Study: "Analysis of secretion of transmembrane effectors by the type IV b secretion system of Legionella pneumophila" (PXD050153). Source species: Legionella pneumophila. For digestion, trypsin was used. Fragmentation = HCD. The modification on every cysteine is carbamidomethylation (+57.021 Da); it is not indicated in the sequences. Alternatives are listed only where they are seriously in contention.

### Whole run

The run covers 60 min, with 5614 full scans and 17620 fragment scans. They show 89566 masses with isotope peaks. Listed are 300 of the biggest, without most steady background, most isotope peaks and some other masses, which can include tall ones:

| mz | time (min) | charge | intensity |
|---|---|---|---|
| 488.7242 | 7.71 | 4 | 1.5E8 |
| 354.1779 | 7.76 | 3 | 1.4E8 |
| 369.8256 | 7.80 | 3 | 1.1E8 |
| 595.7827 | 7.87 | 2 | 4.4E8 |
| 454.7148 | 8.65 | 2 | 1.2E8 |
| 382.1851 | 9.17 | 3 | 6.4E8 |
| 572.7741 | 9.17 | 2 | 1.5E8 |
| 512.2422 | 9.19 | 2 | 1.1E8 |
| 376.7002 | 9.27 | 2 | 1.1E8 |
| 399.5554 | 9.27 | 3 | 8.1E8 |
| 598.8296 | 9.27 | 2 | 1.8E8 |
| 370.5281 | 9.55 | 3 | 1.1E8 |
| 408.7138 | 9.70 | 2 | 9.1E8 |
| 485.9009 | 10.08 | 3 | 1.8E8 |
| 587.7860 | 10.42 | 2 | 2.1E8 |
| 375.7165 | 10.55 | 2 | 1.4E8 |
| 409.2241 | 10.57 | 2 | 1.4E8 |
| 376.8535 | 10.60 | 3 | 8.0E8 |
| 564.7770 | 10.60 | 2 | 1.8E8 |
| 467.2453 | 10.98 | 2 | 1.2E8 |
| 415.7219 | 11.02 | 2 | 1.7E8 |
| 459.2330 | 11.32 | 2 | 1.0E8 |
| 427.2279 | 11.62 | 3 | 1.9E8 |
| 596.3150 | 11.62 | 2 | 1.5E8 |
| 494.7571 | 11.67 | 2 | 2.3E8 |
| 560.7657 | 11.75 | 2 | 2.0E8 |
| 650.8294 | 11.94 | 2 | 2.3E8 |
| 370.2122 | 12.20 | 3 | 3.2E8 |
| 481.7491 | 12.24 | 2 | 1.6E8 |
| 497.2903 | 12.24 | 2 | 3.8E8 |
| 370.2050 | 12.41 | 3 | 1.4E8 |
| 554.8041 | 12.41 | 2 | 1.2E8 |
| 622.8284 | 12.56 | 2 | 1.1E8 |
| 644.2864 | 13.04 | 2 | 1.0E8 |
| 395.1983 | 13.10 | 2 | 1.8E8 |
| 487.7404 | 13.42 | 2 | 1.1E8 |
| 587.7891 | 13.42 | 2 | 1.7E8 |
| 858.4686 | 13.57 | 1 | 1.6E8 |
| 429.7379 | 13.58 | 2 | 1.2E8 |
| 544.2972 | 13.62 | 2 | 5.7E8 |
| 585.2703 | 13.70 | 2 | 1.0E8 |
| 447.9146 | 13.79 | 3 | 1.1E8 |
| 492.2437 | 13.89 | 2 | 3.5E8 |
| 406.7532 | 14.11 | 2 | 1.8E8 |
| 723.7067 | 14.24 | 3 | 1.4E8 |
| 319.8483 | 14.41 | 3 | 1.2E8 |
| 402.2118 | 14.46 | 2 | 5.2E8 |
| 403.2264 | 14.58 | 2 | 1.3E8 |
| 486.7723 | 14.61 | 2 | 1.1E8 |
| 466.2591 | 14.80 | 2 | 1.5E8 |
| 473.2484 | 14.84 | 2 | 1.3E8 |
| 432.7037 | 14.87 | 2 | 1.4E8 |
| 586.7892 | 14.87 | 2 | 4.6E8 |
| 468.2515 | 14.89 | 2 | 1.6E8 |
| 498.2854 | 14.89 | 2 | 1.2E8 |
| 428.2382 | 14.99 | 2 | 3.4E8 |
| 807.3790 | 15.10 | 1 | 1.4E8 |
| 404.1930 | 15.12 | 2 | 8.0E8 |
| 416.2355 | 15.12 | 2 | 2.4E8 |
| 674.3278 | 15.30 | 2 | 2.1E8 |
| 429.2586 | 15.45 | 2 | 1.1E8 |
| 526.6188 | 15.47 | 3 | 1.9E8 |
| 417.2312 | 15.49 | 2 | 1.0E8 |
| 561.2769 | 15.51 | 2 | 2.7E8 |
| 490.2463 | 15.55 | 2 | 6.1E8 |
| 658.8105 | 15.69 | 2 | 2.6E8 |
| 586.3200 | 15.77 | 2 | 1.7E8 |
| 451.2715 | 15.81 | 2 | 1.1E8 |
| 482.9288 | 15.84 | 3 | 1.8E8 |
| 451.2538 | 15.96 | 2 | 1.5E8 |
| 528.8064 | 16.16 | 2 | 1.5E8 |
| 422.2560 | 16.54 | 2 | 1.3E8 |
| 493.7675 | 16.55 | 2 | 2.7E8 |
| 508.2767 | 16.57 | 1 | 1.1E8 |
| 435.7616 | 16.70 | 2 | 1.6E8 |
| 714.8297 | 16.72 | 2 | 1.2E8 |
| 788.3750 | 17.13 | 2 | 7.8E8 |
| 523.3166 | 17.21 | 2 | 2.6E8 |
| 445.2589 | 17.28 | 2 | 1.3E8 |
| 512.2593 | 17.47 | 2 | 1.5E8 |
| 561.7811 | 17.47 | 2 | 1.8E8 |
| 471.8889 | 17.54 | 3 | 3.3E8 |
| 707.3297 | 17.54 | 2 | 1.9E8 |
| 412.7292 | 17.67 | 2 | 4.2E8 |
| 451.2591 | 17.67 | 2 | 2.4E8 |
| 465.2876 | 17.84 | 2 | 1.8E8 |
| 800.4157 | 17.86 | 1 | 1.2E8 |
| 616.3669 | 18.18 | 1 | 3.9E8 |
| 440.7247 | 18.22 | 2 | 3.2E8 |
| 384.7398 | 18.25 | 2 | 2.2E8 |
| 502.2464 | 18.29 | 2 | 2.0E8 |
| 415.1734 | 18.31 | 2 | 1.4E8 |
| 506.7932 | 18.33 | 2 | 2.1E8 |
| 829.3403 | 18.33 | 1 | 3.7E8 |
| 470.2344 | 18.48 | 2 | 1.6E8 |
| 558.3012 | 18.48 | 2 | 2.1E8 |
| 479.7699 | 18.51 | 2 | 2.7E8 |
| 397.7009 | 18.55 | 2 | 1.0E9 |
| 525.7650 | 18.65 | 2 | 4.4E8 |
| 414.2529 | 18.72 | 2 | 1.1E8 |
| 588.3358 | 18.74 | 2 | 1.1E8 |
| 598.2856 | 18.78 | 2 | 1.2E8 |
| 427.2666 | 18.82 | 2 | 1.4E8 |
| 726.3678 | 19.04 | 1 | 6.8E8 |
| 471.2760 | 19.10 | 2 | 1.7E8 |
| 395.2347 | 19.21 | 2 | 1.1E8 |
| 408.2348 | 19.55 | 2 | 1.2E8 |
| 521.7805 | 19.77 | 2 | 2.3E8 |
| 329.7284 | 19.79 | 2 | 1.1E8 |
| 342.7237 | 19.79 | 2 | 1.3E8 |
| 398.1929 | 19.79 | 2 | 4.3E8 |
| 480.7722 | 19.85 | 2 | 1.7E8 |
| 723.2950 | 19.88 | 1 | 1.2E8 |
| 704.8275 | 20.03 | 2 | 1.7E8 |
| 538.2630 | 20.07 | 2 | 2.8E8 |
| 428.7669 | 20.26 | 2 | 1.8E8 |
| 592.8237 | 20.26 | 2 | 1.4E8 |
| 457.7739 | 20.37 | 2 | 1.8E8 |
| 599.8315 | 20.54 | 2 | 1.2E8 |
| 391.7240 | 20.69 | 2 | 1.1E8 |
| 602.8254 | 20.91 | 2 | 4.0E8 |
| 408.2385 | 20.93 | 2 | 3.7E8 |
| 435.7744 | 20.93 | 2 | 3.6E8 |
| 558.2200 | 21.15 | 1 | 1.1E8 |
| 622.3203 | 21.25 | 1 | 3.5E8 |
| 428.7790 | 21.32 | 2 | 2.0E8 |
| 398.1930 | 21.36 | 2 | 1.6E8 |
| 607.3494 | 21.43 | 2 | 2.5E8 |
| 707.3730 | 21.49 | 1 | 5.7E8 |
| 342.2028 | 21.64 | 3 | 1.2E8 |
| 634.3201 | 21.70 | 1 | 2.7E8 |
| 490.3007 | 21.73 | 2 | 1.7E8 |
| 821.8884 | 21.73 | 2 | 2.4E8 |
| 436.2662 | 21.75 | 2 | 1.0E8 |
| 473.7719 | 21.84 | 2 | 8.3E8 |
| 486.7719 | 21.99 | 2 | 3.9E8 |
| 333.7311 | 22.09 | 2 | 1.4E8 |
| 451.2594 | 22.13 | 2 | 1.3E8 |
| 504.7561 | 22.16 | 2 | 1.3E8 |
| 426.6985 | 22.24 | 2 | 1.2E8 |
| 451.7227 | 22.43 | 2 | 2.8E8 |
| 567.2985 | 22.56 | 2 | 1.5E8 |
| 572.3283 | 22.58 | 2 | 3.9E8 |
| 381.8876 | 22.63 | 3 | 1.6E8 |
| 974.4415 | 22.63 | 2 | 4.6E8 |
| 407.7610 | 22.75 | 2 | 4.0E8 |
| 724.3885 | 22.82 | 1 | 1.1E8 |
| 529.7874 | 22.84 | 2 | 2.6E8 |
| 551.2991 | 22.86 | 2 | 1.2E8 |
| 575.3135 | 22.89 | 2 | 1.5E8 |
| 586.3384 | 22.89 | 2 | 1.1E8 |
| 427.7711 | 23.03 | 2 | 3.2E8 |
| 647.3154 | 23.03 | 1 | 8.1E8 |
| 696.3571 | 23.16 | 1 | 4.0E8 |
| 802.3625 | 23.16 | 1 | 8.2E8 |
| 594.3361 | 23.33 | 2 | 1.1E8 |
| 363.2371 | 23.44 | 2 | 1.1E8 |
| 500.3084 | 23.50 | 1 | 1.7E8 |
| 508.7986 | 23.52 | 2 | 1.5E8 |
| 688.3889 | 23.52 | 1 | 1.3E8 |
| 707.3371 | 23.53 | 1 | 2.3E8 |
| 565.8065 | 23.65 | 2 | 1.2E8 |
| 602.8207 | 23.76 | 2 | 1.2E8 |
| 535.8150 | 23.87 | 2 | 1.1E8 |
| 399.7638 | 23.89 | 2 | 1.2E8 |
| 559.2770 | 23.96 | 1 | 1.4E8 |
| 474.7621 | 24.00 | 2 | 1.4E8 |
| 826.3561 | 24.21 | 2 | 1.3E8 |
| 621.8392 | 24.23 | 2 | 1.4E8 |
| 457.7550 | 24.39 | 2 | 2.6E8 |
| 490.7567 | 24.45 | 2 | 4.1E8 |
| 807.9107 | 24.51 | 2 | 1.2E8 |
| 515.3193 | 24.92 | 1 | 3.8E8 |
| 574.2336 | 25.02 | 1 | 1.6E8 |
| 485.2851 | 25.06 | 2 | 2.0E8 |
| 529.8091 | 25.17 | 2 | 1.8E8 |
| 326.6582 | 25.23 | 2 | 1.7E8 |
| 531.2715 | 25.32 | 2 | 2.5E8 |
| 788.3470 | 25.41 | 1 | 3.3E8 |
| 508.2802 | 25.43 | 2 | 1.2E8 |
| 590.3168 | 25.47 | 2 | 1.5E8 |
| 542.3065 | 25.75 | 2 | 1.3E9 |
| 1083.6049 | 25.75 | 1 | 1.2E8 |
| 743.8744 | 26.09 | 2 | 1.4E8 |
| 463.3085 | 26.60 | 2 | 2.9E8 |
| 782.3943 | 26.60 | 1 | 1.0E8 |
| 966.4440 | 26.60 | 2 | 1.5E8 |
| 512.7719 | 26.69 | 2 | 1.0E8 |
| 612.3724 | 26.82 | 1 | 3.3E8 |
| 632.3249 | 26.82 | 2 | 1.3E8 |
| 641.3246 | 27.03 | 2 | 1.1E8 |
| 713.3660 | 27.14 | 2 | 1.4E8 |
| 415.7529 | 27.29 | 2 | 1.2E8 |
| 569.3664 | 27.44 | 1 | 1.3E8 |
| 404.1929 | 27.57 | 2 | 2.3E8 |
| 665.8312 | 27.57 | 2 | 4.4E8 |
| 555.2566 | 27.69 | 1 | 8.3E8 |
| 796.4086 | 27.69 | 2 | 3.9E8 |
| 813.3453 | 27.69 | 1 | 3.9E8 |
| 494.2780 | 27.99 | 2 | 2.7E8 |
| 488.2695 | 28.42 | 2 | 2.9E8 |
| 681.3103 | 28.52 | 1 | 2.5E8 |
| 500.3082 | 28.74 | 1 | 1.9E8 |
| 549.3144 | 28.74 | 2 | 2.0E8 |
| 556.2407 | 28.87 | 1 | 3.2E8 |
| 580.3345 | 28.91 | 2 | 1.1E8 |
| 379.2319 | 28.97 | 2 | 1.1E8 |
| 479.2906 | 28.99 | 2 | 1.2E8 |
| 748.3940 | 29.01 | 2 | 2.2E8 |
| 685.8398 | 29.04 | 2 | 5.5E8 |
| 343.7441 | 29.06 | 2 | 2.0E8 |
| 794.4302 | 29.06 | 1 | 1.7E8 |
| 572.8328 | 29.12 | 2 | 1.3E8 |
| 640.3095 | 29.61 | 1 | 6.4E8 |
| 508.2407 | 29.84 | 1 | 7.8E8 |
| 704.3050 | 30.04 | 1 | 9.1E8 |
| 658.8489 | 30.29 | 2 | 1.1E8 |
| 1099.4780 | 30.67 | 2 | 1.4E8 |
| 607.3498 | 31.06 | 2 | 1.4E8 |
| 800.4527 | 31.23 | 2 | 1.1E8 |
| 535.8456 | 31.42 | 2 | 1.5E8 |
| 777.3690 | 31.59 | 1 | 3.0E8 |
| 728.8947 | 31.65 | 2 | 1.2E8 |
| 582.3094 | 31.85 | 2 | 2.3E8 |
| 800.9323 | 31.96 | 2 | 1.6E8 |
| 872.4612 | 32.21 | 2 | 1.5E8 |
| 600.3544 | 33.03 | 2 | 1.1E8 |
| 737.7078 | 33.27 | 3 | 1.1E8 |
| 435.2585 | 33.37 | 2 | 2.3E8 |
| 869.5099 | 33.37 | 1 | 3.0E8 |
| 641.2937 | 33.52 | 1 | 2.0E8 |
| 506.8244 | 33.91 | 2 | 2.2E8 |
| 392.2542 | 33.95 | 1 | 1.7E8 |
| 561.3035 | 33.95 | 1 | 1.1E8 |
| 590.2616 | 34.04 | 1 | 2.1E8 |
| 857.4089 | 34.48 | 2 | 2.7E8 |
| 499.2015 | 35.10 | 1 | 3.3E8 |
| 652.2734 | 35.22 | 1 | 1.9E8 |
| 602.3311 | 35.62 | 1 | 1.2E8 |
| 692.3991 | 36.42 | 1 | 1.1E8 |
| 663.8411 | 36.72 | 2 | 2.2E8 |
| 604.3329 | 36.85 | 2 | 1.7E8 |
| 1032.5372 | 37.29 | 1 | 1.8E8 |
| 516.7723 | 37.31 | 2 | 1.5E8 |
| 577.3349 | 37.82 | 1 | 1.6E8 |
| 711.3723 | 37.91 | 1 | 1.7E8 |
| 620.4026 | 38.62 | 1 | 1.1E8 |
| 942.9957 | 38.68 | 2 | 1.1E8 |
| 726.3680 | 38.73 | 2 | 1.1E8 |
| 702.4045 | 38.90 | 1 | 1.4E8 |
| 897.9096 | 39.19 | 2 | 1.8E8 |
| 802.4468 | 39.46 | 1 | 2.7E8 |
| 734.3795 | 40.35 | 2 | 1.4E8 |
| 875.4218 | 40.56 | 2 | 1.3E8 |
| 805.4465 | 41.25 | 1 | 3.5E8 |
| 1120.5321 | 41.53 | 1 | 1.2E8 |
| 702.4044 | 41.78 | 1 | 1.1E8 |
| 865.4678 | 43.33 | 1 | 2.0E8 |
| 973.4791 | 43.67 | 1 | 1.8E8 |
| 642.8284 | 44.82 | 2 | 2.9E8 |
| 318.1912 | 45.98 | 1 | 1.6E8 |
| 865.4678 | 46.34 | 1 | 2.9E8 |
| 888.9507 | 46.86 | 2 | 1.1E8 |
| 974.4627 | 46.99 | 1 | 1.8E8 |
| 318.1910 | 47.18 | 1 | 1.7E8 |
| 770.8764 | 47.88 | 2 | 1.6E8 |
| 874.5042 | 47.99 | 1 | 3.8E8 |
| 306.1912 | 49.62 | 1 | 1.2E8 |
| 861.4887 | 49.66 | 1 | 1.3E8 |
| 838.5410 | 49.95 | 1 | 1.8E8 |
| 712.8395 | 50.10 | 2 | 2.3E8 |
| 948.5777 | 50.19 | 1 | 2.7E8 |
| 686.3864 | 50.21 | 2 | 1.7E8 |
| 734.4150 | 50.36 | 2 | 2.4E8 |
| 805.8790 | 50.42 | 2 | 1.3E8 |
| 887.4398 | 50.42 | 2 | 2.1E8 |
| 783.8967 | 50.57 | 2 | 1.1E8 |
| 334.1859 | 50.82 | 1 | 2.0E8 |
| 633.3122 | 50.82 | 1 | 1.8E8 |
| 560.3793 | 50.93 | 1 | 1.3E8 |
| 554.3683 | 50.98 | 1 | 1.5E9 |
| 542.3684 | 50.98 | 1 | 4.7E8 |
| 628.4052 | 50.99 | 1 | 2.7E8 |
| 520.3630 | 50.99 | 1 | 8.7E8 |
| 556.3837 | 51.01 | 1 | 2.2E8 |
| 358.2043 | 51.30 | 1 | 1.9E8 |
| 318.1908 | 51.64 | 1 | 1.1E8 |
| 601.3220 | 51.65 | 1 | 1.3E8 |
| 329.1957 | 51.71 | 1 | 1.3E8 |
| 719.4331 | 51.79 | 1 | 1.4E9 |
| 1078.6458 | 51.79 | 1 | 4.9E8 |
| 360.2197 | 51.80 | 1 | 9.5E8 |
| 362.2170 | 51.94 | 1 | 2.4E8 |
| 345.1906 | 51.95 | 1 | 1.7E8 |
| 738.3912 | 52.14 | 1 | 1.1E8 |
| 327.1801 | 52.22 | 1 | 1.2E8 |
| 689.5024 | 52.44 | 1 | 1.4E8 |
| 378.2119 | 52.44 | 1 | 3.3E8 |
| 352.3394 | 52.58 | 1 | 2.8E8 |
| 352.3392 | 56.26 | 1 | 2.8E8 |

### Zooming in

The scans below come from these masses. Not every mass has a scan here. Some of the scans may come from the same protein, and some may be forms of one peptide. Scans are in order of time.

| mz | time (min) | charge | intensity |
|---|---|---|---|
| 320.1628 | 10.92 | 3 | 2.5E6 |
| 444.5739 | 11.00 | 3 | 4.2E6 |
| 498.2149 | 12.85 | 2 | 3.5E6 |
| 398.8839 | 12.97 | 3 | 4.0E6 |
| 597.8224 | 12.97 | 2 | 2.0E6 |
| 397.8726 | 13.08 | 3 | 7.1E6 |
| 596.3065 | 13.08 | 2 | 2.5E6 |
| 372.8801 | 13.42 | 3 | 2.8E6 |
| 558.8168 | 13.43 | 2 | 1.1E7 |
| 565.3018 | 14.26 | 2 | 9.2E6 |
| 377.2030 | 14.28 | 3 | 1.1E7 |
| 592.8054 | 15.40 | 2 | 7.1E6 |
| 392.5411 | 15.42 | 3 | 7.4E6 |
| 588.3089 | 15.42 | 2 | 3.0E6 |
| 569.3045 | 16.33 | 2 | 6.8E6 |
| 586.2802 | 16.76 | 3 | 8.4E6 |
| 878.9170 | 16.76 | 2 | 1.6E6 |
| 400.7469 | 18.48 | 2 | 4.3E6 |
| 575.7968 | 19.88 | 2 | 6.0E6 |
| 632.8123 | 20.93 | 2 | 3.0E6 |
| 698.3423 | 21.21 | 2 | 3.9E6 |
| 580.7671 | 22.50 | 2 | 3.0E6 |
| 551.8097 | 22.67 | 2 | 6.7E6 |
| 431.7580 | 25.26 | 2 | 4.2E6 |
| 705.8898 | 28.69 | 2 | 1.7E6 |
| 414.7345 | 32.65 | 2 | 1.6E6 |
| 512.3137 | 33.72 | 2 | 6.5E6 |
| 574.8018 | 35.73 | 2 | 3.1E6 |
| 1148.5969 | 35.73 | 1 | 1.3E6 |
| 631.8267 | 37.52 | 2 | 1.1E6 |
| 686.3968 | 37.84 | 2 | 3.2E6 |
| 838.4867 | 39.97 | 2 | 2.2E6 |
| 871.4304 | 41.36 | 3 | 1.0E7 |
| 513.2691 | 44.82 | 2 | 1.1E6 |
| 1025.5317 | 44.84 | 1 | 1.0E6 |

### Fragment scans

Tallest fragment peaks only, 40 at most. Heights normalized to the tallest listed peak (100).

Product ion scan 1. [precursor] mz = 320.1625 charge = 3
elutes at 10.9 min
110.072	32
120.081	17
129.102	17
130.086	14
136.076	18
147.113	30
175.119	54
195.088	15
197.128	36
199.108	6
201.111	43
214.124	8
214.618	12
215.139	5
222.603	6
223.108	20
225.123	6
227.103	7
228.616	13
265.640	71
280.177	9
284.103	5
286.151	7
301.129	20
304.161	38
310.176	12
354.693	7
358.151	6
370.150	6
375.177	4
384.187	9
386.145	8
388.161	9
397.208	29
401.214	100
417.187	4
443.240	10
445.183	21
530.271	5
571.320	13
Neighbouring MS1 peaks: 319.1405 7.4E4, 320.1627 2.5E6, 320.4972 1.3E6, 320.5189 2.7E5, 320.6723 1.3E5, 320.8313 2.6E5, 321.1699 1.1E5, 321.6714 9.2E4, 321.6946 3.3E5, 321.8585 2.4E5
Marked peaks: y1+ at 175.119, y2+ at 304.161, y3+ at 401.214, y3++ at 201.111, y5+ at 571.320, y6++ at 354.693, b3+ at 388.161, b4+ at 445.183, y2-H2O+ at 286.151, y3-NH3+ at 384.187, b3-H2O+ at 370.150, a2+ at 223.108, a4+ at 417.187, HG internal at 195.088, PE-CO internal at 199.108, PE internal at 227.103, YH internal at 301.129, YHG internal at 358.151, GIPE internal at 397.208, imm H at 110.072, imm Y at 136.076
Interpretation: SYHGIPER, probability 0.99

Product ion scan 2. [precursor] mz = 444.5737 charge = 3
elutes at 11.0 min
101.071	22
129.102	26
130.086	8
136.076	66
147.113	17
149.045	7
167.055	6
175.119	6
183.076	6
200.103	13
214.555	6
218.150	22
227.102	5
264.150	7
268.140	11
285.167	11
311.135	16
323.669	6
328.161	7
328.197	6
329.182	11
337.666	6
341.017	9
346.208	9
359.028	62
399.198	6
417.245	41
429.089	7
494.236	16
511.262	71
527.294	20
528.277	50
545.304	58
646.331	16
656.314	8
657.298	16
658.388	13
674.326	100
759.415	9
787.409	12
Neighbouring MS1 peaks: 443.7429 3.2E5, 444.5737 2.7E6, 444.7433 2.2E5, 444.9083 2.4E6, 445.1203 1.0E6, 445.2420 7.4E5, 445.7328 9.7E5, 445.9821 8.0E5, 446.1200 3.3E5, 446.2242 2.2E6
Marked peaks: y1+ at 147.113, y2+ at 218.150, y3+ at 346.208, y4+ at 417.245, y5+ at 545.304, y6+ at 658.388, b2+ at 285.167, b4+ at 511.262, b5+ at 674.326, b5++ at 337.666, b6+ at 787.409, y1-H2O+ at 129.102, y1-NH3+ at 130.086, y3-H2O+ at 328.197, y3-NH3+ at 329.182, y5-NH3+ at 528.277, b2-NH3+ at 268.140, b4-NH3+ at 494.236, b5-H2O+ at 656.314, b5-NH3+ at 657.298, a1+ at 101.071, a5+ at 646.331, a6+ at 759.415, QA internal at 200.103, PE internal at 227.102, QAQ internal at 328.161, QAQA internal at 399.198, imm Y at 136.076
Interpretation: QRPEYIQAQAK, probability 0.99

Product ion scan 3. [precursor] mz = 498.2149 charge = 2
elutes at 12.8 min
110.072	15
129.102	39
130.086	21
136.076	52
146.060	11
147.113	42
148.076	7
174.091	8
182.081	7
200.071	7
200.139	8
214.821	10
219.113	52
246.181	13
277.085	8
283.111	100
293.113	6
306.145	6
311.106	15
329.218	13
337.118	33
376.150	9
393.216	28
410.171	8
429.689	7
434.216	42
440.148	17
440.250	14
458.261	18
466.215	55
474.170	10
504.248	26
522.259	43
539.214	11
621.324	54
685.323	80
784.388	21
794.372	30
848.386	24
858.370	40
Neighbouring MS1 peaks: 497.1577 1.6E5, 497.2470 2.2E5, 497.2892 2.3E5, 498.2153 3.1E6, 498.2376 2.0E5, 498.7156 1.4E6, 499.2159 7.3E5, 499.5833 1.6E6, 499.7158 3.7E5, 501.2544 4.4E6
Marked peaks: y1+ at 147.113, y2+ at 246.181, y3+ at 393.216, y4+ at 522.259, y5+ at 685.323, y6+ at 848.386, b2+ at 311.106, b3+ at 474.170, y1-H2O+ at 129.102, y1-NH3+ at 130.086, y3-CH4SO+ at 329.218, y4-CH4SO+ at 458.261, y4-H2O+ at 504.248, y5-CH4SO+ at 621.324, y6-CH4SO+ at 784.388, b3-CH4SO+ at 410.171, b4-CH4SO+ at 539.214, a2+ at 283.111, precursor-CH4SO++ at 466.215, EM[Oxidation] internal at 277.085, YE internal at 293.113, EM[Oxidation]V internal at 376.150, YEM[Oxidation] internal at 440.148, imm Y at 136.076
Interpretation: M[Oxidation]YYEM[Oxidation]VK, probability 0.99

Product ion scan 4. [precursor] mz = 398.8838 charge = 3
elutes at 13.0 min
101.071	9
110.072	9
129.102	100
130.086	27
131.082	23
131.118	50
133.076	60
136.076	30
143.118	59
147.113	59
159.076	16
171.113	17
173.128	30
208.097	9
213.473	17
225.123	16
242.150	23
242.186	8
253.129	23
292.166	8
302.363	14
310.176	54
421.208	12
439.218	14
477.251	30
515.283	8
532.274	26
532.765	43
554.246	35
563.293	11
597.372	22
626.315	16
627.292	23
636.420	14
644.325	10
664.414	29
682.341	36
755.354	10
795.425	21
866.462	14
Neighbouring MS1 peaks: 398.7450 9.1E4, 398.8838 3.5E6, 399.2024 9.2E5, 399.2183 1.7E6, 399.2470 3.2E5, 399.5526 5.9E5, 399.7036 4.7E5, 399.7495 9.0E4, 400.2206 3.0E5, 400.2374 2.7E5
Marked peaks: y1+ at 147.113, y2+ at 310.176, y3+ at 439.218, y4+ at 554.246, y5+ at 682.341, y6+ at 795.425, y7+ at 866.462, y8++ at 477.251, b2+ at 242.150, y1-H2O+ at 129.102, y1-NH3+ at 130.086, y2-H2O+ at 292.166, y3-H2O+ at 421.208, y9-H2O++ at 532.274, y9-NH3++ at 532.765, b2-NH3+ at 225.123, SA-CO internal at 131.082, SA internal at 159.076, LK internal at 242.186, imm Q at 101.071, imm Y at 136.076
Interpretation: LQSALKDEYK, probability 0.99

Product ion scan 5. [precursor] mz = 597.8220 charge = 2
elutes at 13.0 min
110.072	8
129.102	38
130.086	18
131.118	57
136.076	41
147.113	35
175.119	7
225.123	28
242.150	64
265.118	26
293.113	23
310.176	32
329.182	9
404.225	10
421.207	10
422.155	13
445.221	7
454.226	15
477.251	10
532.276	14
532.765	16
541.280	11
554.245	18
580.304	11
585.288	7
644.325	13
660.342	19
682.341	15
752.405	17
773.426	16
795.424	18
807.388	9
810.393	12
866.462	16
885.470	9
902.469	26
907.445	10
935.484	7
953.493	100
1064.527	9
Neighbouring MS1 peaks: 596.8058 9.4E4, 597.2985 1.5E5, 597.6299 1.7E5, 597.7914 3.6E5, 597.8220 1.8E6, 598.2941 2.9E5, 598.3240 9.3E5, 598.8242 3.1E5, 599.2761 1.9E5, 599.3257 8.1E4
Same neutral mass as scan 4, in a different charge state and at about the same time. Shared peaks include that scan's b2+, y1+, y2+, y4+, y5+, y6+, y7+ and y8++.
Marked peaks: y1+ at 147.113, y2+ at 310.176, y4+ at 554.245, y5+ at 682.341, y6+ at 795.424, y7+ at 866.462, y8+ at 953.493, y8++ at 477.251, y9++ at 541.280, b2+ at 242.150, b3+ at 329.182, b8+ at 885.470, y1-H2O+ at 129.102, y1-NH3+ at 130.086, y3-H2O+ at 421.207, y8-H2O+ at 935.484, y9-NH3+ at 1064.527, y9-H2O++ at 532.276, y9-NH3++ at 532.765, b2-NH3+ at 225.123, EY-CO internal at 265.118, EY internal at 293.113, imm Y at 136.076
Interpretation: LQSALKDEYK, probability 0.99

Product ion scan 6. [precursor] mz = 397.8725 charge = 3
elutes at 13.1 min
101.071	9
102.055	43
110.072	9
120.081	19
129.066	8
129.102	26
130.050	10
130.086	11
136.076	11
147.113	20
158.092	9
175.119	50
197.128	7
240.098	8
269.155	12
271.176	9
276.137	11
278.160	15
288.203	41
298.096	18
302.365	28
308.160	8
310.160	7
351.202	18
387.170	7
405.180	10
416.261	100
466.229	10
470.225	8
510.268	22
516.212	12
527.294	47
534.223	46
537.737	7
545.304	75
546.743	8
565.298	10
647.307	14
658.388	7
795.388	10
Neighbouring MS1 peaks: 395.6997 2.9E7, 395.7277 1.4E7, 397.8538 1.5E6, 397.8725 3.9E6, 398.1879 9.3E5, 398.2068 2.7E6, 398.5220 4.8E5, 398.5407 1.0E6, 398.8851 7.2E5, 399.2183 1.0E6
Marked peaks: y1+ at 175.119, y2+ at 288.203, y3+ at 416.261, y4+ at 545.304, y5+ at 658.388, b2+ at 276.137, b3+ at 405.180, b4+ at 534.223, b5+ at 647.307, y1-NH3+ at 158.092, y2-NH3+ at 271.176, y4-H2O+ at 527.294, b3-H2O+ at 387.170, b4-CH4SO+ at 470.225, b4-H2O+ at 516.212, imm Q at 101.071, imm E at 102.055
Interpretation: M[Oxidation]KEELEQIR, probability 0.99

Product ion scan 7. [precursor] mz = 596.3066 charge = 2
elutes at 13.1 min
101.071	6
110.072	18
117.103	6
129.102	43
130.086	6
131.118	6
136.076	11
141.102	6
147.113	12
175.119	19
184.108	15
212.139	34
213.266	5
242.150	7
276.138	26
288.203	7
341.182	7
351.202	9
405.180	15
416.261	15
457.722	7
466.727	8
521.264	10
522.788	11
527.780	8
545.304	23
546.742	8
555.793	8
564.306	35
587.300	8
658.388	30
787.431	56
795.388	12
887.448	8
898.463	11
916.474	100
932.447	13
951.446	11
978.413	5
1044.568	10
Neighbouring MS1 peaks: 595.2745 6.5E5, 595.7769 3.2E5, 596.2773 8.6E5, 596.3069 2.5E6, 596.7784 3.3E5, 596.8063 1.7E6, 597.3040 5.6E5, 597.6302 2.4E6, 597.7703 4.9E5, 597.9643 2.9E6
Same neutral mass as scan 6, at another charge and at about the same time. Recurring here: scan 6's b2+, b3+, y1+, y2+, y3+, y4+ and y5+.
Marked peaks: y1+ at 175.119, y2+ at 288.203, y3+ at 416.261, y4+ at 545.304, y5+ at 658.388, y6+ at 787.431, y7+ at 916.474, y8+ at 1044.568, y8++ at 522.788, b2+ at 276.138, b3+ at 405.180, y7-H2O+ at 898.463, b2-CH4SO+ at 212.139, b3-CH4SO+ at 341.182, precursor-CH4SO++ at 564.306, precursor-H2O++ at 587.300, QI internal at 242.150, imm Q at 101.071
Interpretation: M[Oxidation]KEELEQIR, probability 0.99

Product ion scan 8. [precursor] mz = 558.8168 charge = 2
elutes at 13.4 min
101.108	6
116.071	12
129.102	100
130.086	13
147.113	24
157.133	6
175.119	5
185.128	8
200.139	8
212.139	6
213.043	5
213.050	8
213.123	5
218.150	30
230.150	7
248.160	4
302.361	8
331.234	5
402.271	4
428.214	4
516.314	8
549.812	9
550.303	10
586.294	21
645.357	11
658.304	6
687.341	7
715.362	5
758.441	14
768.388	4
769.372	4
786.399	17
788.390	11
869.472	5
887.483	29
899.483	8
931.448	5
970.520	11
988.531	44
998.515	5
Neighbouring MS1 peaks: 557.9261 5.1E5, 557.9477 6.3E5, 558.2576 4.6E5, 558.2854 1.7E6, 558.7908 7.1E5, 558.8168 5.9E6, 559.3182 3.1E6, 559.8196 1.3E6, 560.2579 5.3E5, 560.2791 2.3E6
Marked peaks: y1+ at 147.113, y2+ at 218.150, y3+ at 331.234, y4+ at 402.271, y5+ at 516.314, y6+ at 645.357, y7+ at 758.441, y8+ at 887.483, y9+ at 988.531, b2+ at 230.150, b6+ at 715.362, b7+ at 786.399, b8+ at 899.483, b9+ at 970.520, y1-H2O+ at 129.102, y1-NH3+ at 130.086, y2-H2O+ at 200.139, y8-H2O+ at 869.472, b2-H2O+ at 212.139, b2-NH3+ at 213.123, b7-H2O+ at 768.388, b7-NH3+ at 769.372, a1+ at 101.108, precursor-H2O++ at 549.812, precursor-NH3++ at 550.303, AI-CO internal at 157.133, AI internal at 185.128, IENA internal at 428.214
Interpretation: KTEIENAIAK, probability 0.99

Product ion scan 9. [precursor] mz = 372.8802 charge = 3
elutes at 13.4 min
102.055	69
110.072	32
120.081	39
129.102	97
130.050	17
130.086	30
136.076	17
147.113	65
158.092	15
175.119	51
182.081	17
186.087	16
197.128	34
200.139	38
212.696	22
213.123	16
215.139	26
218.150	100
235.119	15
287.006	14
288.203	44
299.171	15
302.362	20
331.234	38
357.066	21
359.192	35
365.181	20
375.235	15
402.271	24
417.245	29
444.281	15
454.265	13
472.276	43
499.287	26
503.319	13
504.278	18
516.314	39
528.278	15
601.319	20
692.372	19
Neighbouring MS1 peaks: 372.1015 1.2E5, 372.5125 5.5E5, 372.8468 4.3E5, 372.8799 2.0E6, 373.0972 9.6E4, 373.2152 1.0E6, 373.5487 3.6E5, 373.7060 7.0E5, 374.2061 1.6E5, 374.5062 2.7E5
Same neutral mass as scan 8, at another charge and at about the same time. The peaks in common include that scan's y1+, y2+, y3+, y4+ and y5+.
Marked peaks: y1+ at 147.113, y2+ at 218.150, y3+ at 331.234, y4+ at 402.271, y5+ at 516.314, b3+ at 359.192, b4+ at 472.276, b5+ at 601.319, y1-H2O+ at 129.102, y1-NH3+ at 130.086, y2-H2O+ at 200.139, y5-NH3+ at 499.287, b2-NH3+ at 213.123, b4-H2O+ at 454.265, a4+ at 444.281, NAI internal at 299.171, imm E at 102.055
Interpretation: KTEIENAIAK, probability 0.99

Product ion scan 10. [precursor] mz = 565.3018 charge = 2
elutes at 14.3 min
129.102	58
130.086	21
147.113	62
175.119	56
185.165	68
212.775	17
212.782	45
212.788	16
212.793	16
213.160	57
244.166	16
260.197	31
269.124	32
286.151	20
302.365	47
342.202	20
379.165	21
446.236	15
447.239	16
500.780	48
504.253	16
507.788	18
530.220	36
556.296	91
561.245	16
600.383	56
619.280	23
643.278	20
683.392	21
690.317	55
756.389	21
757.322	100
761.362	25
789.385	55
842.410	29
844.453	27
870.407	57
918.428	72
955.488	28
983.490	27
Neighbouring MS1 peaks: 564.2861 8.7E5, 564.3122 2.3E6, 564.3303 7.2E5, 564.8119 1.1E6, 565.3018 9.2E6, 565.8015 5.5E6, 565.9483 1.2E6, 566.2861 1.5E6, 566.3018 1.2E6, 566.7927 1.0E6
Marked peaks: y1+ at 175.119, y5+ at 600.383, y7+ at 844.453, y8++ at 500.780, b2+ at 286.151, b4+ at 530.220, b6+ at 756.389, b8+ at 955.488, b2-NH3+ at 269.124, precursor-H2O++ at 556.296, DLL internal at 342.202
Interpretation: EREDLLAQR, probability 0.99

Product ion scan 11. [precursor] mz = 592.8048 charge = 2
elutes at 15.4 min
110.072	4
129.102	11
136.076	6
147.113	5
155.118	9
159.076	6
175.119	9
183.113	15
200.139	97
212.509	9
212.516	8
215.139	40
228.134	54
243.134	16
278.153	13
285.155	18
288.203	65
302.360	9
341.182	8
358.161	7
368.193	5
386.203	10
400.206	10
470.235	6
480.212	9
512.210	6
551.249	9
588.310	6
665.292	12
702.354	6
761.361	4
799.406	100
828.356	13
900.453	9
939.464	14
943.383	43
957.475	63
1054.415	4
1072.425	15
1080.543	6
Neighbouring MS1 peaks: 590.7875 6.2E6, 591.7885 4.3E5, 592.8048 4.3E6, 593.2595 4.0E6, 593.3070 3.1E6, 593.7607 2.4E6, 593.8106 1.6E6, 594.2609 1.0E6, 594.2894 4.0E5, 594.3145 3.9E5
Marked peaks: y1+ at 175.119, y2+ at 288.203, y5+ at 588.310, y6+ at 702.354, y7+ at 799.406, y7++ at 400.206, y8+ at 900.453, y9+ at 957.475, b2+ at 228.134, b3+ at 285.155, b4+ at 386.203, y9-H2O+ at 939.464, y9-H2O++ at 470.235, b4-H2O+ at 368.193, a2+ at 200.139, GT internal at 159.076, PNNAD internal at 512.210
Interpretation: NLGTPNNADIR, probability 0.99

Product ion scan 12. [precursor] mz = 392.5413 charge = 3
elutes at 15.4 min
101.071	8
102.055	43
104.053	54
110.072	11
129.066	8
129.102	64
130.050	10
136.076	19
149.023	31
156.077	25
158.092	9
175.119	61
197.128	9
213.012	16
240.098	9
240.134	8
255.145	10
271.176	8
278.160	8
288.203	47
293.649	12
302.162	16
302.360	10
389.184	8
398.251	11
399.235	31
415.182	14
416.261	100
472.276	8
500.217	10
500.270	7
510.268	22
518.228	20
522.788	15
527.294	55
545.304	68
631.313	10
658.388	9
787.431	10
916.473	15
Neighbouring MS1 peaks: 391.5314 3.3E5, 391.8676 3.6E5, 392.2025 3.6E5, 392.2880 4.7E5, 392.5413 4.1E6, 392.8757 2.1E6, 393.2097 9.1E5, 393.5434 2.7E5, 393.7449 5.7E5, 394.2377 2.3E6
Compared with scan 6, the neutral mass is about 15.99 Da lighter. Shared peaks include that scan's y1+, y2+, y3+, y4+ and y5+. Moved by the same mass: that scan's b3+ to 389.184, b4+ to 518.228, b5+ to 631.313.
Marked peaks: y1+ at 175.119, y2+ at 288.203, y3+ at 416.261, y4+ at 545.304, y5+ at 658.388, y6+ at 787.431, y7+ at 916.473, y8++ at 522.788, b3+ at 389.184, b4+ at 518.228, b5+ at 631.313, y1-NH3+ at 158.092, y2-NH3+ at 271.176, y3-H2O+ at 398.251, y3-NH3+ at 399.235, y4-H2O+ at 527.294, b4-H2O+ at 500.217, KEEL internal at 500.270, imm Q at 101.071, imm E at 102.055, imm M at 104.053
Interpretation: MKEELEQIR, probability 0.99

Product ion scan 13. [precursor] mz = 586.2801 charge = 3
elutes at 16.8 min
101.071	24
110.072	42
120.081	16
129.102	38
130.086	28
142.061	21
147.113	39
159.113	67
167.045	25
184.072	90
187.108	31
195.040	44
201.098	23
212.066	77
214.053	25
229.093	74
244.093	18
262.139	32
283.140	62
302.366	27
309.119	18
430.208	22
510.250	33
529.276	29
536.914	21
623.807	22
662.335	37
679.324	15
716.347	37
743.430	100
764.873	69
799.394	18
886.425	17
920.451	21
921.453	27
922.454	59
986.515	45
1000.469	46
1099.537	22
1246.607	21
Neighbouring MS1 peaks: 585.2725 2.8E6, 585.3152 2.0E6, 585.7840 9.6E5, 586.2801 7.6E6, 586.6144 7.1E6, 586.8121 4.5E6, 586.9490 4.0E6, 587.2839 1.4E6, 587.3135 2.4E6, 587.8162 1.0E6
Marked peaks: y1+ at 147.113, y2+ at 262.139, y6+ at 662.335, y7+ at 799.394, y8+ at 886.425, y9+ at 1000.469, y10+ at 1099.537, y11+ at 1246.607, y11++ at 623.807, y13++ at 716.347, y14++ at 764.873, y14+++ at 510.250, b2+ at 229.093, y1-H2O+ at 129.102, y1-NH3+ at 130.086, y12-NH3++ at 679.324, b2-NH3+ at 212.066, b3-NH3+ at 309.119, a2+ at 201.098, PGQ internal at 283.140, PGQF internal at 430.208, PGQFV internal at 529.276, imm Q at 101.071, imm H at 110.072, imm F at 120.081
Interpretation: NNPGQFVNSHGETLDK, probability 0.99

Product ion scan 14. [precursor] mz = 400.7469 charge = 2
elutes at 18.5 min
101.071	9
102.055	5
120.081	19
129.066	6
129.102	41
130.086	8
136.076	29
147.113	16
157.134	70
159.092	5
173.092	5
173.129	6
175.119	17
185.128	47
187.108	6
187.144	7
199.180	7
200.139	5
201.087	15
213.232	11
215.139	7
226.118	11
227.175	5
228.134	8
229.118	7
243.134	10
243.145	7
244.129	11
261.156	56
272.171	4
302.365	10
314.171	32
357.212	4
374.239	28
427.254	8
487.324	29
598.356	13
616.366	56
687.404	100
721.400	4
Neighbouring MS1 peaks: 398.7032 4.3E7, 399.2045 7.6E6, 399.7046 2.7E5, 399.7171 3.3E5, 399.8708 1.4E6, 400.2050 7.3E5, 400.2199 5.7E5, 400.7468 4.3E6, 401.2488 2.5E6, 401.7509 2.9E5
Marked peaks: y1+ at 147.113, y2+ at 261.156, y3+ at 374.239, y4+ at 487.324, y5+ at 616.366, y6+ at 687.404, b2+ at 185.128, b3+ at 314.171, b4+ at 427.254, y1-H2O+ at 129.102, y1-NH3+ at 130.086, y2-H2O+ at 243.145, y2-NH3+ at 244.129, y3-NH3+ at 357.212, y5-H2O+ at 598.356, a2+ at 157.134, AE-CO internal at 173.092, LL-CO internal at 199.180, LN-CO internal at 200.139, AE internal at 201.087, EL-CO internal at 215.139, LL internal at 227.175, LN internal at 228.134, EL internal at 243.134, imm E at 102.055
Interpretation: IAELLNK, probability 0.50 / LAELINK, probability 0.50

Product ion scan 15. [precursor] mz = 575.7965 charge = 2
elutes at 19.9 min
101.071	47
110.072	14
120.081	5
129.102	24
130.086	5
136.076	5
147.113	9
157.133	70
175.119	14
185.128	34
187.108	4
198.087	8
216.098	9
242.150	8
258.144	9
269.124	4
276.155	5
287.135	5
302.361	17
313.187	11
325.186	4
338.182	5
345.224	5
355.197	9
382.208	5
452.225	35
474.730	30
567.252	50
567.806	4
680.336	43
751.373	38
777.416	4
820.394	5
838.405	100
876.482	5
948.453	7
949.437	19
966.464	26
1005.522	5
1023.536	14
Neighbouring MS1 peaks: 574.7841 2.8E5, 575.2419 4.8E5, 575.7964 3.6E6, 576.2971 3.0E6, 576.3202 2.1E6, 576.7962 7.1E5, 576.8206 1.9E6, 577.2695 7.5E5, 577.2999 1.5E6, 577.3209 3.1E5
Marked peaks: y1+ at 175.119, y2+ at 338.182, y3+ at 452.225, y4+ at 567.252, y5+ at 680.336, y6+ at 751.373, y7+ at 838.405, y8+ at 966.464, b2+ at 185.128, b3+ at 313.187, y7-H2O+ at 820.394, y8-H2O+ at 948.453, y8-NH3+ at 949.437, y8-H2O++ at 474.730, b4-H2O+ at 382.208, a2+ at 157.133, QS-H2O internal at 198.087, QS internal at 216.098, LQ internal at 242.150, QSA-H2O internal at 269.124, QSA internal at 287.135, imm Q at 101.071, imm Y at 136.076
Interpretation: ALQSAIDNYR, probability 0.99
Likely also present: KGFELTTVEK, 2+, precursor 576.32. Ions: y1+ at 147.113, y2+ at 276.155, b7+ at 777.416, b8+ at 876.482, b9+ at 1005.522, y9+ at 1023.536

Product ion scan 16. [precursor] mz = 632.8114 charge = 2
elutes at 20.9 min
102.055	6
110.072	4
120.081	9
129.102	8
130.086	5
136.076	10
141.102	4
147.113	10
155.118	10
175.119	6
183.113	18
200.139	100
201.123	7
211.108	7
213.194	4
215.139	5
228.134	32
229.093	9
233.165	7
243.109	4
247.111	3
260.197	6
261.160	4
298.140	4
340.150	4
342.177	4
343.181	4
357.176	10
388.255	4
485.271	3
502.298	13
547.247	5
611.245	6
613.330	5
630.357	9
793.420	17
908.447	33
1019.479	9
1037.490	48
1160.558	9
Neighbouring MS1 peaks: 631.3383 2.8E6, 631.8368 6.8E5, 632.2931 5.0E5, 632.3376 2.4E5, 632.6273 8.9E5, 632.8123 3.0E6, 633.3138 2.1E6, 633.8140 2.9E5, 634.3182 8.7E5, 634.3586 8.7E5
Marked peaks: y1+ at 147.113, y2+ at 260.197, y3+ at 388.255, y4+ at 502.298, y5+ at 630.357, y6+ at 793.420, y7+ at 908.447, y8+ at 1037.490, b2+ at 228.134, b3+ at 357.176, y1-H2O+ at 129.102, y1-NH3+ at 130.086, y4-NH3+ at 485.271, y5-NH3+ at 613.330, y8-H2O+ at 1019.479, b2-NH3+ at 211.108, b3-NH3+ at 340.150, a2+ at 200.139, QN internal at 243.109, imm E at 102.055, imm Y at 136.076
Interpretation: NLEDYQNQLK, probability 0.99

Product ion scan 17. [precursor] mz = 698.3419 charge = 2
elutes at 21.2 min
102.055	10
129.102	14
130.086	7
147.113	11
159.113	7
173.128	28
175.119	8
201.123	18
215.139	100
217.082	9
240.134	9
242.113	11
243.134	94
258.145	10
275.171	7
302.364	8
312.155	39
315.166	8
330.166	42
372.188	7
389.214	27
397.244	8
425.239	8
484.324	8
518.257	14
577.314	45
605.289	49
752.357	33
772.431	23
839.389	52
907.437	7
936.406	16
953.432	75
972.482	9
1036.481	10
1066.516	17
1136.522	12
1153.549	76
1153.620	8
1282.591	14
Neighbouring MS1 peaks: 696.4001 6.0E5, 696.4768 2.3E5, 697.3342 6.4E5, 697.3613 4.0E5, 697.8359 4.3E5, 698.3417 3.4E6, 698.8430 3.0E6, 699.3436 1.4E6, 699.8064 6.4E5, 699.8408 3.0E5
Marked peaks: y1+ at 147.113, y2+ at 275.171, y3+ at 389.214, y4+ at 518.257, y5+ at 605.289, y6+ at 752.357, y7+ at 839.389, y8+ at 953.432, y9+ at 1066.516, y10+ at 1153.549, y11+ at 1282.591, b2+ at 243.134, b3+ at 330.166, y1-H2O+ at 129.102, y1-NH3+ at 130.086, y2-NH3+ at 258.145, y3-NH3+ at 372.188, y8-NH3+ at 936.406, y10-NH3+ at 1136.522, b3-H2O+ at 312.155, b4-H2O+ at 425.239, a2+ at 215.139, SL-CO internal at 173.128, SL internal at 201.123, ES internal at 217.082, SLN internal at 315.166, imm E at 102.055
Interpretation: IESLNSFSENQK, probability 0.99

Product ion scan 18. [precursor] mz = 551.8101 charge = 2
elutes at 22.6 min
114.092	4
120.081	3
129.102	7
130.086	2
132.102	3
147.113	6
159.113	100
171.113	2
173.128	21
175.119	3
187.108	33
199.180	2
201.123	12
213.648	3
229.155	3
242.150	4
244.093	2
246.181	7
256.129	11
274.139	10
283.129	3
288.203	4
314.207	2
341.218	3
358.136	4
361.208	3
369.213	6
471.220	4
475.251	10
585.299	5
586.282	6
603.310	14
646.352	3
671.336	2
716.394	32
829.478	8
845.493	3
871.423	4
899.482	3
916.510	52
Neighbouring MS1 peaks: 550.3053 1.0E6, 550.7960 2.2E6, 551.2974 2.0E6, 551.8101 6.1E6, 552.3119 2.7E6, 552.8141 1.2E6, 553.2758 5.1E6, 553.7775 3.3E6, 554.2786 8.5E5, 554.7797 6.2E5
Marked peaks: y1+ at 147.113, y2+ at 246.181, y3+ at 361.208, y4+ at 475.251, y5+ at 603.310, y6+ at 716.394, y7+ at 829.478, y8+ at 916.510, b2+ at 187.108, b3+ at 274.139, y1-H2O+ at 129.102, y1-NH3+ at 130.086, y2-NH3+ at 229.155, y5-H2O+ at 585.299, y5-NH3+ at 586.282, y8-NH3+ at 899.482, b3-H2O+ at 256.129, b4-H2O+ at 369.213, a2+ at 159.113, SL-CO internal at 173.128, SL internal at 201.123, LQ internal at 242.150, SLL internal at 314.207, QND internal at 358.136, LQND internal at 471.220
Interpretation: SVSLLQNDVK, probability 0.99

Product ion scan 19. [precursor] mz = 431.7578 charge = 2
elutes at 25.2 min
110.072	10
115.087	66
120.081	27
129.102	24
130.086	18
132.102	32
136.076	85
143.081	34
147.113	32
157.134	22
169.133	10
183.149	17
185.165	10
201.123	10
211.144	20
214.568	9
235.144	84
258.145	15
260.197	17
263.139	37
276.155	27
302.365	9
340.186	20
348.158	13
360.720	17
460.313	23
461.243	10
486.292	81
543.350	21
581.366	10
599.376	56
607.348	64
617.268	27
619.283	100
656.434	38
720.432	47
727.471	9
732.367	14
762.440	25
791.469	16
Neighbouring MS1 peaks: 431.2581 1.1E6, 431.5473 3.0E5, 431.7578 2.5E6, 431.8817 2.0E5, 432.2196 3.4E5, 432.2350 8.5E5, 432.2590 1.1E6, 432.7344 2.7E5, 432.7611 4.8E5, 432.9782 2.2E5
Marked peaks: y1+ at 147.113, y2+ at 260.197, y4+ at 460.313, y5+ at 607.348, y6+ at 720.432, y6++ at 360.720, y7+ at 791.469, b2+ at 143.081, y1-H2O+ at 129.102, y1-NH3+ at 130.086, y5-CH4SO+ at 543.350, y6-CH4SO+ at 656.434, y7-CH4SO+ at 727.471, a2+ at 115.087, IM[Oxidation]S internal at 348.158, IM[Oxidation]SL internal at 461.243
Interpretation: AAIM[Oxidation]SLLK, probability 0.98

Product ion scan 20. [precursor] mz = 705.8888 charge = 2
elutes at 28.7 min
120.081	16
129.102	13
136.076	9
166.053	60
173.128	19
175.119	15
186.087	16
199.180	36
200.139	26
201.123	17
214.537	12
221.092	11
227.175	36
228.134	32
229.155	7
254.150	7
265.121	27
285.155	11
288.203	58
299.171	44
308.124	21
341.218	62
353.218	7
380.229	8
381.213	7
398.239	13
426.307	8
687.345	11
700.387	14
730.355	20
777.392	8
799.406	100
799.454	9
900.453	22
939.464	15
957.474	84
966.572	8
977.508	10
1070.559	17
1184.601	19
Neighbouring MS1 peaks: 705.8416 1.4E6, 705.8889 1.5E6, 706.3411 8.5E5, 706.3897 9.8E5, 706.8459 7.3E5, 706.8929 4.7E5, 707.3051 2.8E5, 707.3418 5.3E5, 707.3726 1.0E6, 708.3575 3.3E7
Relative to scan 11, this peptide measures about 226.17 Da heavier. The peaks in common include that scan's y1+, y2+, y7+, y8+ and y9+.
Marked peaks: y1+ at 175.119, y2+ at 288.203, y7+ at 799.406, y8+ at 900.453, y9+ at 957.474, y10+ at 1070.559, y11+ at 1184.601, b2+ at 227.175, b3+ at 341.218, y9-H2O+ at 939.464, a2+ at 199.180, NA internal at 186.087, LN-CO internal at 200.139, LN internal at 228.134, NLG internal at 285.155, LNLG internal at 398.239
Interpretation: LLNLGTPNNADIR, probability 0.99

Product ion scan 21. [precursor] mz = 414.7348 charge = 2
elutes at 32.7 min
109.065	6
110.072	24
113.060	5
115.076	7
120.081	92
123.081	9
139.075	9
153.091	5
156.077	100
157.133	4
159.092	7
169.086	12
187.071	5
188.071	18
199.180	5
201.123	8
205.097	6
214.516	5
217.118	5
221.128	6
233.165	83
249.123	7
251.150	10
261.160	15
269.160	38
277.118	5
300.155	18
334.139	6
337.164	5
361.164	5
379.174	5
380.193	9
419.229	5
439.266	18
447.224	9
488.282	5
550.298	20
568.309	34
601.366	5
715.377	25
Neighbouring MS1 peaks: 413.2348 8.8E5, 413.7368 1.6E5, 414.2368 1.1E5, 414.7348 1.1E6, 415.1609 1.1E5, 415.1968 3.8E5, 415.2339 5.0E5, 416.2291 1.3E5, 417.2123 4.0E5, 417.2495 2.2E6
Marked peaks: y1+ at 156.077, y2+ at 269.160, y4+ at 439.266, y5+ at 568.309, y6+ at 715.377, b2+ at 261.160, b4+ at 447.224, y2-H2O+ at 251.150, y5-H2O+ at 550.298, a2+ at 233.165, a4+ at 419.229, EG internal at 187.071, FE-CO internal at 249.123, FE internal at 277.118, EGI internal at 300.155, FEG internal at 334.139, imm H at 110.072, imm F at 120.081
Interpretation: LFEGIIH, probability 0.99

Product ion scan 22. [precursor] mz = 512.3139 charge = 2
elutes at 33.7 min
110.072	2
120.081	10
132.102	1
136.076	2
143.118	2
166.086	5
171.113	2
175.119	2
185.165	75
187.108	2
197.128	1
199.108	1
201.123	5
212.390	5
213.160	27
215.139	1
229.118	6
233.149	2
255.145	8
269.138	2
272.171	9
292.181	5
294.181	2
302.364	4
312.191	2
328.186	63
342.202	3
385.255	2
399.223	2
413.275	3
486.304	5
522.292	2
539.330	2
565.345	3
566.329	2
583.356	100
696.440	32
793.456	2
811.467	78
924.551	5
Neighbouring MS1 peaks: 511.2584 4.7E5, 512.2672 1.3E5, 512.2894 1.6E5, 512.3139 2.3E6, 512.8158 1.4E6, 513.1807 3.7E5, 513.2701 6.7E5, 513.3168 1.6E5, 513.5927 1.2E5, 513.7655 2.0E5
Marked peaks: y1+ at 175.119, y2+ at 272.171, y3+ at 385.255, y4+ at 486.304, y5+ at 583.356, y5++ at 292.181, y6+ at 696.440, y7+ at 811.467, y8+ at 924.551, b2+ at 213.160, b3+ at 328.186, y2-NH3+ at 255.145, y5-H2O+ at 565.345, y5-NH3+ at 566.329, y7-H2O+ at 793.456, a2+ at 185.165, PT-CO internal at 171.113, TI-H2O internal at 197.128, PT internal at 199.108, ID-CO internal at 201.123, TI internal at 215.139, ID internal at 229.118, LPT-H2O internal at 294.181, LPT internal at 312.191, IDL internal at 342.202
Interpretation: VIDLPTIPR, probability 0.99

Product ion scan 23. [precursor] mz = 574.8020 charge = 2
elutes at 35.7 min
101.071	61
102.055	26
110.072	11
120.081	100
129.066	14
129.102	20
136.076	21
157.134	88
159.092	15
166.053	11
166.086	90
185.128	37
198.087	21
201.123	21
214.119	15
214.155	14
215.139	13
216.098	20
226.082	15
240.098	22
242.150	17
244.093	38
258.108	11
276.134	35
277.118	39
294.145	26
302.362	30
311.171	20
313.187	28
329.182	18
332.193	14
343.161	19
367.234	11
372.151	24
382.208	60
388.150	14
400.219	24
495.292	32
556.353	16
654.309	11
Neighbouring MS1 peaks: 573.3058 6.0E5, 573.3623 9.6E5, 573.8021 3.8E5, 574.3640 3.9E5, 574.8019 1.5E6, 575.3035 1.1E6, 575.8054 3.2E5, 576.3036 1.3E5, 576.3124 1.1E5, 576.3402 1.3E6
Marked peaks: y1+ at 166.086, y2+ at 294.145, b2+ at 185.128, b3+ at 313.187, b4+ at 400.219, y2-H2O+ at 276.134, y2-NH3+ at 277.118, b4-H2O+ at 382.208, b5-H2O+ at 495.292, a2+ at 157.134, QS-H2O internal at 198.087, SI internal at 201.123, VN internal at 214.119, IQ-CO internal at 214.155, QS internal at 216.098, NE-H2O internal at 226.082, EQ-H2O internal at 240.098, IQ internal at 242.150, NE internal at 244.093, EQ internal at 258.108, IQS-H2O internal at 311.171, IQS internal at 329.182, VNE internal at 343.161, NEQ internal at 372.151, imm Q at 101.071, imm E at 102.055, imm F at 120.081
Interpretation: AIQSIVNEQF, probability 0.99

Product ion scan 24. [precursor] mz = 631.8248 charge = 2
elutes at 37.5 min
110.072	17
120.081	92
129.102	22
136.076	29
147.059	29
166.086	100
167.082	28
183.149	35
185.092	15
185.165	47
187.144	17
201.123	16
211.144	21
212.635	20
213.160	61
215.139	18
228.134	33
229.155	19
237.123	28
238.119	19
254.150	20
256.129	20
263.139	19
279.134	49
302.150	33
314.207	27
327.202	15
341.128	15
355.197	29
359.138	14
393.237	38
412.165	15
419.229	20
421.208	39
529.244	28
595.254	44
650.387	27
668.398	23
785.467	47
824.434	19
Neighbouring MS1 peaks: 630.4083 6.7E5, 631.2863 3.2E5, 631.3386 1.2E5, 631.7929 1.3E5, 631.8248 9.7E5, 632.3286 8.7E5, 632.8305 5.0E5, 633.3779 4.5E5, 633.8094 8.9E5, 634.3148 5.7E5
Marked peaks: -
Interpretation: no peptide assigned

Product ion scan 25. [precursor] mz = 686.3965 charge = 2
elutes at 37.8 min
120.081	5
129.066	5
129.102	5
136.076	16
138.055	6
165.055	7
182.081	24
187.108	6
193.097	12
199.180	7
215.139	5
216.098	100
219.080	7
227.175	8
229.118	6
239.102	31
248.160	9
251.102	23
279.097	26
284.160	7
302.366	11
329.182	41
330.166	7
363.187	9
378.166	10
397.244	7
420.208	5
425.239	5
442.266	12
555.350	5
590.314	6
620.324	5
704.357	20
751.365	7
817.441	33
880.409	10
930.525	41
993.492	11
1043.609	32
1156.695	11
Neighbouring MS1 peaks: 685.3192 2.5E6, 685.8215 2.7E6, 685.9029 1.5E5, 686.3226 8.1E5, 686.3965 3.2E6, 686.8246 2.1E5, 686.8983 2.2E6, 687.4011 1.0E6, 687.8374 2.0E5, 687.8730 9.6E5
Marked peaks: y2+ at 248.160, y3+ at 363.187, y5+ at 590.314, y6+ at 704.357, y7+ at 817.441, y8+ at 930.525, y9+ at 1043.609, y10+ at 1156.695, b2+ at 216.098, b3+ at 329.182, b4+ at 442.266, b5+ at 555.350, y1-H2O+ at 129.102, b4-NH3+ at 425.239, IL-CO internal at 199.180, IL internal at 227.175, LD internal at 229.118, LDT internal at 330.166
Interpretation: TNILLLNNLDTK, probability 0.99

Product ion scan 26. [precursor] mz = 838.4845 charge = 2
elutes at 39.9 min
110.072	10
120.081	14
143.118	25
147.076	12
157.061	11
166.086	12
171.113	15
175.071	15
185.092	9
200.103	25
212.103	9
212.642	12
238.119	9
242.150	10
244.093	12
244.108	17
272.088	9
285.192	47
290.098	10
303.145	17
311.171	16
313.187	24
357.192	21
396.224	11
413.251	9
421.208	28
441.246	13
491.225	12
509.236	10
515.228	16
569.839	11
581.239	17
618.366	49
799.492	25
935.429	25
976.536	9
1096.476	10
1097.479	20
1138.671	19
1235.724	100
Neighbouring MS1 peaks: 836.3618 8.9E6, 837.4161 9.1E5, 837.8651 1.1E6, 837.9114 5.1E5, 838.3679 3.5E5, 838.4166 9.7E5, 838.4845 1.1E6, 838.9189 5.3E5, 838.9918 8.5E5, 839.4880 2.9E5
Marked peaks: y7+ at 799.492, y10+ at 1138.671, y10++ at 569.839, y11+ at 1235.724, y11++ at 618.366, b3+ at 200.103, b4+ at 313.187, b5+ at 441.246, a4+ at 285.192, a5+ at 413.251, AGI internal at 242.150, GIQP internal at 396.224
Interpretation: AAGIQPPIEPITVELK, probability 0.90

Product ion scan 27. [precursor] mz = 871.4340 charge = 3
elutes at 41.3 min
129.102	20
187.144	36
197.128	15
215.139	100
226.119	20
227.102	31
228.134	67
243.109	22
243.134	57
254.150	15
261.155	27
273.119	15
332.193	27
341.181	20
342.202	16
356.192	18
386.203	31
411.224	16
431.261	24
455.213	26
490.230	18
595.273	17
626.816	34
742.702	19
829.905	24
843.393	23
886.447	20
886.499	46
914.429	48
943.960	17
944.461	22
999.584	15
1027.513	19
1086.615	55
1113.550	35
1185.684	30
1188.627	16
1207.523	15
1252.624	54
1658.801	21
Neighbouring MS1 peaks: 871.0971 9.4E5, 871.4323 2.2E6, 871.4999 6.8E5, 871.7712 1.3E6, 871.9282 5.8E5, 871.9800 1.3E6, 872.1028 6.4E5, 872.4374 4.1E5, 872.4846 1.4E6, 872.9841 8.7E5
Marked peaks: y2+ at 261.155, y10+ at 1207.523, y14+ at 1658.801, y14++ at 829.905, y15++ at 886.447, y16++ at 943.960, y19++ at 1113.550, b2+ at 215.139, b4+ at 386.203, y1-H2O+ at 129.102, b2-H2O+ at 197.128, b3-H2O+ at 254.150, b6-NH3+ at 595.273, a2+ at 187.144, TGN internal at 273.119, IDL internal at 342.202, PEID internal at 455.213, y16++ M+1 at 944.461
Interpretation: LTGNPEIDLPILQHEVSYTDDNK with an M+1 precursor, probability 0.75 / LTGDPEIDLPILQHEVSYTDDNK, probability 0.15

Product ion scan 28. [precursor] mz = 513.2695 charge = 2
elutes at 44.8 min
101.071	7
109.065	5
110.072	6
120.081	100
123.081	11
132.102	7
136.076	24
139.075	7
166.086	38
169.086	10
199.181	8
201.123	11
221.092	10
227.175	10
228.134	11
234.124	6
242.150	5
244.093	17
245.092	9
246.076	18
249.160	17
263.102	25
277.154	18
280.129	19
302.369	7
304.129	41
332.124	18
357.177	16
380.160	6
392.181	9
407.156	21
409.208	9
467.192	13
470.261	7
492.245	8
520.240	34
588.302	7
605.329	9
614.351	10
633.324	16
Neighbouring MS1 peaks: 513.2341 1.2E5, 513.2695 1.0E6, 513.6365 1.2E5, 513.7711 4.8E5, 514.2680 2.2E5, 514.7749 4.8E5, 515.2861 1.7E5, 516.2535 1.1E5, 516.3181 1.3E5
Marked peaks: y1+ at 166.086, y2+ at 280.129, b2+ at 277.154, b3+ at 392.181, b4+ at 520.240, b5+ at 633.324, y2-NH3+ at 263.102, a2+ at 249.160, a4+ at 492.245, a5+ at 605.329, II-CO internal at 199.181, II internal at 227.175, IN internal at 228.134, QI internal at 242.150, DQ internal at 244.093, DQI internal at 357.177, YDQ internal at 407.156, DQII internal at 470.261, imm Q at 101.071, imm F at 120.081, imm Y at 136.076
Interpretation: IYDQIINF, probability 0.99

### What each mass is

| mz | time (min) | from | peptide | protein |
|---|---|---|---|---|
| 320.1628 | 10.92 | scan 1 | SYHGIPER | hemH |
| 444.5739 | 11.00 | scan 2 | QRPEYIQAQAK | hemH |
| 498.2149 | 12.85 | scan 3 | M[Oxidation]YYEM[Oxidation]VK | ravY |
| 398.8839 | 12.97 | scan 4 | LQSALKDEYK | hemH |
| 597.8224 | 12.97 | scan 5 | LQSALKDEYK | hemH |
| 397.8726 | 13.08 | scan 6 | M[Oxidation]KEELEQIR | ravY |
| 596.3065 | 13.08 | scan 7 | M[Oxidation]KEELEQIR | ravY |
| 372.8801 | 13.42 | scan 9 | KTEIENAIAK | ravY |
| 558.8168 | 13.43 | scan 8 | KTEIENAIAK | ravY |
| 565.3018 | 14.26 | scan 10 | EREDLLAQR | ravY |
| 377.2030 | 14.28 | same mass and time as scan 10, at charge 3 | EREDLLAQR | ravY |
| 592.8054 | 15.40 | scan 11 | NLGTPNNADIR | hemH |
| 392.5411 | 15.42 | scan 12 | MKEELEQIR | ravY |
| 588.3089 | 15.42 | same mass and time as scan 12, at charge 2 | MKEELEQIR | ravY |
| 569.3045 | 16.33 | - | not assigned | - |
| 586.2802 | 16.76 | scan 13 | NNPGQFVNSHGETLDK | ravY |
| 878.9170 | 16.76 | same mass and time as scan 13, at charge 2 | NNPGQFVNSHGETLDK | ravY |
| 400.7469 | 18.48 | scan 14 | IAELLNK (I or L uncertain) | Adenylate/guanylate cyclase domain-containing protein (A0AAN5PLJ1) |
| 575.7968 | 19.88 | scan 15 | ALQSAIDNYR | Mechanosensitive ion channel (A0A378KF10) |
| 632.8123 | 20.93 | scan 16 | NLEDYQNQLK | Mechanosensitive ion channel (A0A378KF10) |
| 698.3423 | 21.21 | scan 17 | IESLNSFSENQK | Mechanosensitive ion channel (A0A378KF10) |
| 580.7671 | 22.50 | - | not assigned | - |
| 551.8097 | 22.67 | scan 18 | SVSLLQNDVK | Mechanosensitive ion channel (A0A378KF10) |
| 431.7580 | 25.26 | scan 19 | AAIM[Oxidation]SLLK | ravY |
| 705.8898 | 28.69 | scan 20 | LLNLGTPNNADIR | hemH |
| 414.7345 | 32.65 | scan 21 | LFEGIIH | ravY |
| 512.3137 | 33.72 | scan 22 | VIDLPTIPR | hemH |
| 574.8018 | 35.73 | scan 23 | AIQSIVNEQF | hemH |
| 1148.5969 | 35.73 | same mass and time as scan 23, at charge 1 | AIQSIVNEQF | hemH |
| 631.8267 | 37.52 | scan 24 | not assigned | - |
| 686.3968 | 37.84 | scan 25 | TNILLLNNLDTK | Mechanosensitive ion channel (A0A378KF10) |
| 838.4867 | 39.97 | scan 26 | AAGIQPPIEPITVELK | Mechanosensitive ion channel (A0A378KF10) |
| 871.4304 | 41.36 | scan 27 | LTGNPEIDLPILQHEVSYTDDNK with an M+1 precursor (uncertain) | - |
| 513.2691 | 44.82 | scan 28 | IYDQIINF | Adenylate/guanylate cyclase domain-containing protein (A0AAN5PLJ1) |
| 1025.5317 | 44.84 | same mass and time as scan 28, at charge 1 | IYDQIINF | Adenylate/guanylate cyclase domain-containing protein (A0AAN5PLJ1) |

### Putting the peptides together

- Scans 1, 2, 4, 5, 11, 20, 22 and 23: 7 peptides of Ferrochelatase (hemH, Q5ZYE7). These scans cover residues 7-19, 34-42, 84-93, 160-170, 185-192 and 322-331 of its 331 residues.
- Scans 3, 6, 7, 8, 9, 10, 12, 13, 19 and 21: 7 peptides of Dot/Icm T4SS effector RavY (ravY, A0AAN5PEV5). These scans cover residues 13-40, 92-106, 182-188 and 201-216 of its 248 residues.
- Scans 14 and 28: 2 peptides of Adenylate/guanylate cyclase domain-containing protein (JBJ86_13180, A0AAN5PLJ1). These scans cover residues 72-79 and 113-119 of its 768 residues.
- Scans 15, 16, 17, 18, 25 and 26: 6 peptides of Mechanosensitive ion channel (JBK99_05950, A0A378KF10). These scans cover residues 96-107, 257-278, 313-322, 338-347 and 953-968 of its 983 residues.